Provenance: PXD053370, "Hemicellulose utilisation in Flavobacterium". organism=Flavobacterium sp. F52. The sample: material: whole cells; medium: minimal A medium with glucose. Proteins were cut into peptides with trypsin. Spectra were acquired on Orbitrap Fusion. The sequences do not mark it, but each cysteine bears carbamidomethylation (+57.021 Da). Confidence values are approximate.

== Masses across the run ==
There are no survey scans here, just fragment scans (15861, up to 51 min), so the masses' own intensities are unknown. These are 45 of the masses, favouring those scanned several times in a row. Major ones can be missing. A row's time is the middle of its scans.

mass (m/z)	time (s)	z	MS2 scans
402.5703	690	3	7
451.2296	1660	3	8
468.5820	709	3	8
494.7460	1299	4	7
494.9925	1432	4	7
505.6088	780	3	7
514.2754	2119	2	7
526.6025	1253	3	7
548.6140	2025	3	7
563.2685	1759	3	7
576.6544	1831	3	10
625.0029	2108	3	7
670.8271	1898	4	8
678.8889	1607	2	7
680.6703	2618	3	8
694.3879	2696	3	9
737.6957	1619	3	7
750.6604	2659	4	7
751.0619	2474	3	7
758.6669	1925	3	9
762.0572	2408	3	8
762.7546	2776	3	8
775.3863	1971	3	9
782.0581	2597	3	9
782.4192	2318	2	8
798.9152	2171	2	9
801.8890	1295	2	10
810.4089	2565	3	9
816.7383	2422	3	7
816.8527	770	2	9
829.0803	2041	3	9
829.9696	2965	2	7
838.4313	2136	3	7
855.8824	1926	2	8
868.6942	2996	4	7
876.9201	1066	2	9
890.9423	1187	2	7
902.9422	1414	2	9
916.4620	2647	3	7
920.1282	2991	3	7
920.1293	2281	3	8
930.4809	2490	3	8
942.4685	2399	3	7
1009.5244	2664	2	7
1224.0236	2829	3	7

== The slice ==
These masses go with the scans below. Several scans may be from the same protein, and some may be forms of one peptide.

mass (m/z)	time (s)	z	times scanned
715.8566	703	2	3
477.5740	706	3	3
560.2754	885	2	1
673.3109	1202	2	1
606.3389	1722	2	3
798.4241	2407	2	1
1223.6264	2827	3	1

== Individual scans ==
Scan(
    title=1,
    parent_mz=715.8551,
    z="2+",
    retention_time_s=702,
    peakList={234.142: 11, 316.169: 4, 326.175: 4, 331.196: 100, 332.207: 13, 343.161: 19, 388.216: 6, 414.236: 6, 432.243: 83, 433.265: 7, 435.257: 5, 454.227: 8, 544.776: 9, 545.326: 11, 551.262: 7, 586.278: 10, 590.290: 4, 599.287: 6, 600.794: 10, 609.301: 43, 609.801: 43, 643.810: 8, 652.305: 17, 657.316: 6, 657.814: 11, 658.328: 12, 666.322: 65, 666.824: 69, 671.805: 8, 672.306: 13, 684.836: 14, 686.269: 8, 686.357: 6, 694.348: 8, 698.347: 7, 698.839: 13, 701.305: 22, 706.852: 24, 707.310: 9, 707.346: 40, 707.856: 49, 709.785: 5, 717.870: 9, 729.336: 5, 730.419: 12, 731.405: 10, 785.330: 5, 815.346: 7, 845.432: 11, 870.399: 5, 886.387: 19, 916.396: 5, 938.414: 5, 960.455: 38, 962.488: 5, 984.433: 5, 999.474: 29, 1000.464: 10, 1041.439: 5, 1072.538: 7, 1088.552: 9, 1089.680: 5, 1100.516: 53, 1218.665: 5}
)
Interpretation: VNEKDDNAITPSK
P(correct): 99%
Next best: none
Protein: Lipoprotein carrier protein LolA (NU08_4174, A0A444VT41, Flavobacterium anhuiense)
What each peak is:
331.196: y3
432.243: y4
666.824: y12(2+) 13C
666.322: y12(2+)
1100.516: b10
609.801: y11(2+) 13C
609.301: y11(2+)
707.346: p-17(2+)
960.455: y9
999.474: b9
706.852: p-18(2+)
701.305: b6
343.161: b3
886.387: b8
545.326: y5
234.142: y2
845.432: y8
657.814: y12-17(2+)
600.794: y11-17(2+)
586.278: b5
544.776: y10(2+)
1088.552: y10
454.227: b4-17
815.346: b7
599.287: b11(2+)
657.316: y12-18(2+)
414.236: y4-18
590.290: b11-18(2+)

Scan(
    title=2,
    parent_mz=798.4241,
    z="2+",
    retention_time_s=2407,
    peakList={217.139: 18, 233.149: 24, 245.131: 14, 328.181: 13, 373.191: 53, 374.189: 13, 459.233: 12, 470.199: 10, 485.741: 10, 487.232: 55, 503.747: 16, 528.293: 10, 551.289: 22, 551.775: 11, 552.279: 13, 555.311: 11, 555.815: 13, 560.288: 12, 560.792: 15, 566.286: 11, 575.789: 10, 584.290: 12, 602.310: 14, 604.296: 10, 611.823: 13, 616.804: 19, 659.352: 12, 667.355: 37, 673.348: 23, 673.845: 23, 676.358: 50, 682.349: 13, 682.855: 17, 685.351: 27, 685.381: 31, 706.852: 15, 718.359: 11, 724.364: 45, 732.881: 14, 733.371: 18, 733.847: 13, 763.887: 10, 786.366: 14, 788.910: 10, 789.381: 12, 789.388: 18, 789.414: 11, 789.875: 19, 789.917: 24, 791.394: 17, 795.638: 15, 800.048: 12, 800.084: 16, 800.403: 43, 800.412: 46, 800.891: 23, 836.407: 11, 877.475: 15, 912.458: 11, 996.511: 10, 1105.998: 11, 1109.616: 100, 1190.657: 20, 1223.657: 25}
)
Interpretation: MLQNPDVLHTTITL
P(correct): 99%
Next best: none
What each peak is:
1109.616: y10
487.232: b4
373.191: b3
676.358: y12(2+)
724.364: b13-17(2+)
667.355: y12-18(2+)
685.381: y6
1223.657: y11
789.917: p-17(2+)
233.149: y2
673.845: b12-17(2+)
673.348: b12-18(2+)
616.804: b11-18(2+)
217.139: a2
682.855: b12(2+) 13C
245.131: b2
732.881: b13(2+)
682.349: b12(2+)
555.815: y10(2+) 13C
459.233: a4
584.290: b5
555.311: y10(2+)
789.414: p-18(2+)
470.199: b4-17

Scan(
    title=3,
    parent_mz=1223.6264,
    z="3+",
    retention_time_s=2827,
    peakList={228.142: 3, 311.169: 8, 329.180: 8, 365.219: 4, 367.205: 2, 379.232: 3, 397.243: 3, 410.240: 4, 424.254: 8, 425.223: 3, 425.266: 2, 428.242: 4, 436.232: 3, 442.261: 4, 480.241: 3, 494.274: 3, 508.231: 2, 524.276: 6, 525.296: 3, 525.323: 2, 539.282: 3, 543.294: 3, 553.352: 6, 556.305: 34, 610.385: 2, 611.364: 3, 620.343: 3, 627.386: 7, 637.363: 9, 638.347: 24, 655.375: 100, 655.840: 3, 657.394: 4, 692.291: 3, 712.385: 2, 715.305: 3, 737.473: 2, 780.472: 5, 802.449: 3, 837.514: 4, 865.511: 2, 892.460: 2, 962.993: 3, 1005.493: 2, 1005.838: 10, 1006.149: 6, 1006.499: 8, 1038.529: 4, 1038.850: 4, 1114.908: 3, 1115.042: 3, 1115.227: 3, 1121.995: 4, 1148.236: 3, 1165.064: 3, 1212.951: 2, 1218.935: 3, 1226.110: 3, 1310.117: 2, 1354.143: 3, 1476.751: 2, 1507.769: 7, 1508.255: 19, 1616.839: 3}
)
Interpretation: NITLNVPIVSAAM(+15.99)DTVTESAMAIAMAQEGGIGVLHK
P(correct): 85%
Next best: none
Protein: Inosine-5'-monophosphate dehydrogenase (guaB, A0A444VY22, Flavobacterium anhuiense)
What each peak is:
655.375: b6
556.305: b5
638.347: b6-17
637.363: b6-18
424.254: b4-18
311.169: b3-18
329.180: b3
1507.769: y30(2+)
553.352: y5
780.472: y8
442.261: b4
837.514: a8
655.840: y13(2+)
397.243: PIVS internal
1165.064: y23(2+)
539.282: b5-17
712.385: y14(2+)
865.511: b8
892.460: y18(2+)

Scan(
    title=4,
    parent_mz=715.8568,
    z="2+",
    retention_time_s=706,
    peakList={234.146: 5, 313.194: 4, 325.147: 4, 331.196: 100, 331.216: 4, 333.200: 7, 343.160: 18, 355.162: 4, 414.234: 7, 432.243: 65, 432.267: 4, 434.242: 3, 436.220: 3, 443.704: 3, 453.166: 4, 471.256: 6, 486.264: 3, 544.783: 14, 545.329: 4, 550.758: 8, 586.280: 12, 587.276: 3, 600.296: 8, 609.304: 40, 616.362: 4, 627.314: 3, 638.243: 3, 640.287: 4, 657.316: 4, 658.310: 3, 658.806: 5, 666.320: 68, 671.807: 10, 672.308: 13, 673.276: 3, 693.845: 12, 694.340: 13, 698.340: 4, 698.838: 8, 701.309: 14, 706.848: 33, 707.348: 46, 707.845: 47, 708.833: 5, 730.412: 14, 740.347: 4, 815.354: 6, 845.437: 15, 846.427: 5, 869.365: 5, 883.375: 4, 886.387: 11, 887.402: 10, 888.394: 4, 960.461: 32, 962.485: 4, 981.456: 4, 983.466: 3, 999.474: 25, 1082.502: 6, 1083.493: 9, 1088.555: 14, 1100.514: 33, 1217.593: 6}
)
The same precursor as scan 1 and at about the same time. Recurring here: scan 1's y4, y5, y8, y9, y10, y10(2+), y11(2+) and y12(2+).
Interpretation: VNEKDDNAITPSK
P(correct): 99%
Next best: none
Protein: Lipoprotein carrier protein LolA (NU08_4174, A0A444VT41, Flavobacterium anhuiense)
What each peak is:
331.196: y3
666.320: y12(2+)
432.243: y4
707.845: p-17(2+) 13C
707.348: p-17(2+)
609.304: y11(2+)
706.848: p-18(2+)
1100.514: b10
960.461: y9
999.474: b9
343.160: b3
845.437: y8
701.309: b6
730.412: y7
544.783: y10(2+)
1088.555: y10
586.280: b5
886.387: b8
1083.493: b10-17
600.296: y11-18(2+)
550.758: b10(2+)
414.234: y4-18
1082.502: b10-18
1217.593: y11
815.354: b7
471.256: b4
234.146: y2
869.365: b8-17
325.147: b3-18
545.329: y5
981.456: b9-18
657.316: y12-18(2+)
616.362: y6
443.704: b8(2+)

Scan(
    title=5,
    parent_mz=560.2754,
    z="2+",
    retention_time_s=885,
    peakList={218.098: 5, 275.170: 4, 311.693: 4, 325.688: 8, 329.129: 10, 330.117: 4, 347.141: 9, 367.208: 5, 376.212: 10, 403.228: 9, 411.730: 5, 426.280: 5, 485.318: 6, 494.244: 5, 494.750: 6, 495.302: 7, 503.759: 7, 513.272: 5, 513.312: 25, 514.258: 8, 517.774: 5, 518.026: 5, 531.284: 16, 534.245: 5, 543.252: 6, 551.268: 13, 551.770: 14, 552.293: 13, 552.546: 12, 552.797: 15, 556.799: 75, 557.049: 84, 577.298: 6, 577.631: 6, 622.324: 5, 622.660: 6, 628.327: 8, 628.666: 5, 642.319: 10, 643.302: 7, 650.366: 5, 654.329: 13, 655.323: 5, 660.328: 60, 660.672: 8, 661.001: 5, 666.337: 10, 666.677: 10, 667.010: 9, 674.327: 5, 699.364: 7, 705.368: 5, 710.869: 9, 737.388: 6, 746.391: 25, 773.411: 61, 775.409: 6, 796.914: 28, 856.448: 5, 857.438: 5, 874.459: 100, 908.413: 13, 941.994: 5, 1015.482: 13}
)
Interpretation: NMTIEQQAGK
P(correct): 99%
Next best: none
Protein: Inosine-5'-monophosphate dehydrogenase (guaB, A0A444VY22, Flavobacterium anhuiense)
What each peak is:
874.459: y8
773.411: y7
660.328: y6
531.284: y5
551.770: p-18(2+) 13C
551.268: p-18(2+)
329.129: b3-18
642.319: y6-18
403.228: y4
514.258: y5-17
643.302: y6-17
494.750: y9-18(2+) 13C
857.438: y8-17
856.448: y8-18
218.098: a2
494.244: y9-18(2+)
275.170: y3

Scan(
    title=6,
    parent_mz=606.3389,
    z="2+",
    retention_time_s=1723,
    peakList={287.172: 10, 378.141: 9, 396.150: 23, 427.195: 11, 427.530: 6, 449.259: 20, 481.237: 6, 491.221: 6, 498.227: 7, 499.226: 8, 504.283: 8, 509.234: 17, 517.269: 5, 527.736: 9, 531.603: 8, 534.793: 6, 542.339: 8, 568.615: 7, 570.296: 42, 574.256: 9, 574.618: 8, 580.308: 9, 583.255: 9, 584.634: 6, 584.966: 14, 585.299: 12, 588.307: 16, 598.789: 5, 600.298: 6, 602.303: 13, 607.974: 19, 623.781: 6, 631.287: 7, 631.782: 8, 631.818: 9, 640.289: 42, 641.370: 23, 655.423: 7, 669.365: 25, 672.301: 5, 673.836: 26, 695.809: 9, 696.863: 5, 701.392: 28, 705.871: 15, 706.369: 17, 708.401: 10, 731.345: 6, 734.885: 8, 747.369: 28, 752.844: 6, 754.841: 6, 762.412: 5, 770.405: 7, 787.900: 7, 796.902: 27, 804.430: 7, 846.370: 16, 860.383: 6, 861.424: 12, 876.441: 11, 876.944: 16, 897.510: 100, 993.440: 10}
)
Interpretation: GTGVPVIADGGIR
P(correct): 90%
Next best: none
Protein: Inosine-5'-monophosphate dehydrogenase (guaB, A0A444VY22, Flavobacterium anhuiense)
What each peak is:
897.510: y9
570.296: y6-18
701.392: y7
449.259: y9(2+)
588.307: y6
517.269: y5
Probable co-eluting peptide: EEHIPVLIHVNELTQPQGHSTSGSHER, 5+, precursor 607.10. Ions: b3 396.150, b4 509.234, y6 672.301, y8 860.383

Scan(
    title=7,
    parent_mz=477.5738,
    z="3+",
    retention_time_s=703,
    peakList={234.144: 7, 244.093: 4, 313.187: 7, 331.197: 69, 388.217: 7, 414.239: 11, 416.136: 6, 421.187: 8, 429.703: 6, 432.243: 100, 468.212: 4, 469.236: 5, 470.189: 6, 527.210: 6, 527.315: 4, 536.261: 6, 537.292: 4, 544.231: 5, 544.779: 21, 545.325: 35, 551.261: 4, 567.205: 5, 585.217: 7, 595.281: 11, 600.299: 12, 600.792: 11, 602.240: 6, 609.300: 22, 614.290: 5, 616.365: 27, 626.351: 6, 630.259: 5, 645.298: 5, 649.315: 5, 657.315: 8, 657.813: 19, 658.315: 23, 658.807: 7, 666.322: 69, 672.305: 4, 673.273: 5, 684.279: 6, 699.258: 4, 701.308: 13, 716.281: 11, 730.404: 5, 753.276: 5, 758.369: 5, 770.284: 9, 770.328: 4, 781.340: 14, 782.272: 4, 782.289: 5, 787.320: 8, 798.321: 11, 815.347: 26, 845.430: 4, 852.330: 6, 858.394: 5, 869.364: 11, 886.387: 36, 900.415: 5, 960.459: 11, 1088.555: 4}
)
Same neutral mass as scan 4, in a different charge state and at about the same time. Shared peaks include that scan's y6, y7, y8, y9, y10, y10(2+), y11(2+) and y12(2+).
Interpretation: VNEKDDNAITPSK
P(correct): 99%
Next best: none
Protein: Lipoprotein carrier protein LolA (NU08_4174, A0A444VT41, Flavobacterium anhuiense)
What each peak is:
432.243: y4
331.197: y3
666.322: y12(2+)
886.387: b8
545.325: y5
616.365: y6
815.347: b7
658.315: y12-17(2+) 13C
609.300: y11(2+)
544.779: y10(2+)
657.813: y12-17(2+)
701.308: b6
600.299: y11-18(2+)
960.459: y9
869.364: b8-17
600.792: y11-17(2+)
798.321: b7-17
657.315: y12-18(2+)
234.144: y2
313.187: y3-18
684.279: b6-17
416.136: DDNA internal
536.261: y10-17(2+)
858.394: a8
730.404: y7
244.093: NE internal
527.315: y5-18
845.430: y8
1088.555: y10

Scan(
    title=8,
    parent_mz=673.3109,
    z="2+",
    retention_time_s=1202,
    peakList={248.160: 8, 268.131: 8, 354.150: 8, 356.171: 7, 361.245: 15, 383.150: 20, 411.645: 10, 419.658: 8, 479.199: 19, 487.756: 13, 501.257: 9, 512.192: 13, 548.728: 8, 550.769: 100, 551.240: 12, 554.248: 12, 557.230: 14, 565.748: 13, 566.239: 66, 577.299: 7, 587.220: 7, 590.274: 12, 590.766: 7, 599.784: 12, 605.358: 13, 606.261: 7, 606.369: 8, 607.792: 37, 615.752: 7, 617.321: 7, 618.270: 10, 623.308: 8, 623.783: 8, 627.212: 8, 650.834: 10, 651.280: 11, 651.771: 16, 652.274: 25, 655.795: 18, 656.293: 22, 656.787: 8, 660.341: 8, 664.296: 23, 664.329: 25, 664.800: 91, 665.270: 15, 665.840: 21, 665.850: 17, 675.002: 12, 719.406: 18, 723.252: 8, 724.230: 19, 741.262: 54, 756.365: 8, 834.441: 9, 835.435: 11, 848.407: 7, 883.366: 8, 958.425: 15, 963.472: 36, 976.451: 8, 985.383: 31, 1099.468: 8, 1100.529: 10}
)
Interpretation: MNHEDNPFITK
P(correct): 99%
Next best: none
What each peak is:
550.769: y9(2+)
664.800: p-17(2+)
741.262: b6
607.792: y10(2+)
963.472: y8
985.383: b8
664.296: p-18(2+)
383.150: b3
724.230: b6-17
719.406: y6
361.245: y3
605.358: y5
512.192: b4
1100.529: y9
834.441: y7
419.658: b7(2+)
248.160: y2
627.212: b5
723.252: b6-18

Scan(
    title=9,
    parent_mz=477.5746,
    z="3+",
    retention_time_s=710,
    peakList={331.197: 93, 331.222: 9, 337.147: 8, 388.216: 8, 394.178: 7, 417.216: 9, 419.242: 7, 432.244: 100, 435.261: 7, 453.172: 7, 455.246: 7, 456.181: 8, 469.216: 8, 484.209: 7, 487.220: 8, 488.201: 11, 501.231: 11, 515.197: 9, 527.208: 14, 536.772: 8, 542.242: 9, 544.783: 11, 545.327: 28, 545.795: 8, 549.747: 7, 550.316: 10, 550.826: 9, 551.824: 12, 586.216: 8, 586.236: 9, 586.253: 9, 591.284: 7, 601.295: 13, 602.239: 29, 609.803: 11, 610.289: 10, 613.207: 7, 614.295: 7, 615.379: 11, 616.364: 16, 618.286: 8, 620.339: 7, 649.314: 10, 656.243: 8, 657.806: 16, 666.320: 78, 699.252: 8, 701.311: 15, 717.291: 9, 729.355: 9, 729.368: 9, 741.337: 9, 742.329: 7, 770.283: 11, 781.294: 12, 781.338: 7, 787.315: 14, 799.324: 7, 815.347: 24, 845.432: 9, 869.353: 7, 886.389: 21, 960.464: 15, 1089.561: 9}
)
Same precursor as scan 7 and at about the same time. Shared peaks include scan 7's y3, y4, y5, y6, y8, y9, y10(2+) and y12(2+).
Interpretation: VNEKDDNAITPSK
P(correct): 99%
Next best: none
Protein: Lipoprotein carrier protein LolA (NU08_4174, A0A444VT41, Flavobacterium anhuiense)
What each peak is:
432.244: y4
331.197: y3
666.320: y12(2+)
545.327: y5
815.347: b7
886.389: b8
657.806: y12-17(2+)
616.364: y6
960.464: y9
701.311: b6
488.201: EKDD internal
544.783: y10(2+)
845.432: y8
542.242: b10-17(2+)
869.353: b8-17

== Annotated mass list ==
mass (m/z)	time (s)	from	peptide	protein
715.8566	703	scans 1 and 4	VNEKDDNAITPSK	Lipoprotein carrier protein LolA (A0A444VT41)
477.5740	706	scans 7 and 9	VNEKDDNAITPSK	Lipoprotein carrier protein LolA (A0A444VT41)
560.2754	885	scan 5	NMTIEQQAGK	guaB
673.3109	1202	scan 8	MNHEDNPFITK	-
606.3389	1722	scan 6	GTGVPVIADGGIR	guaB
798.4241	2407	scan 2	MLQNPDVLHTTITL	-
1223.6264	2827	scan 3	NITLNVPIVSAAM(+15.99)DTVTESAMAIAMAQEGGIGVLHK	guaB

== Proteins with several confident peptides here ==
- Scans 3, 5 and 6: 3 peptides of Inosine-5'-monophosphate dehydrogenase (guaB, A0A444VY22, Flavobacterium anhuiense). These scans cover residues 41-86 and 333-345 of its 490 residues.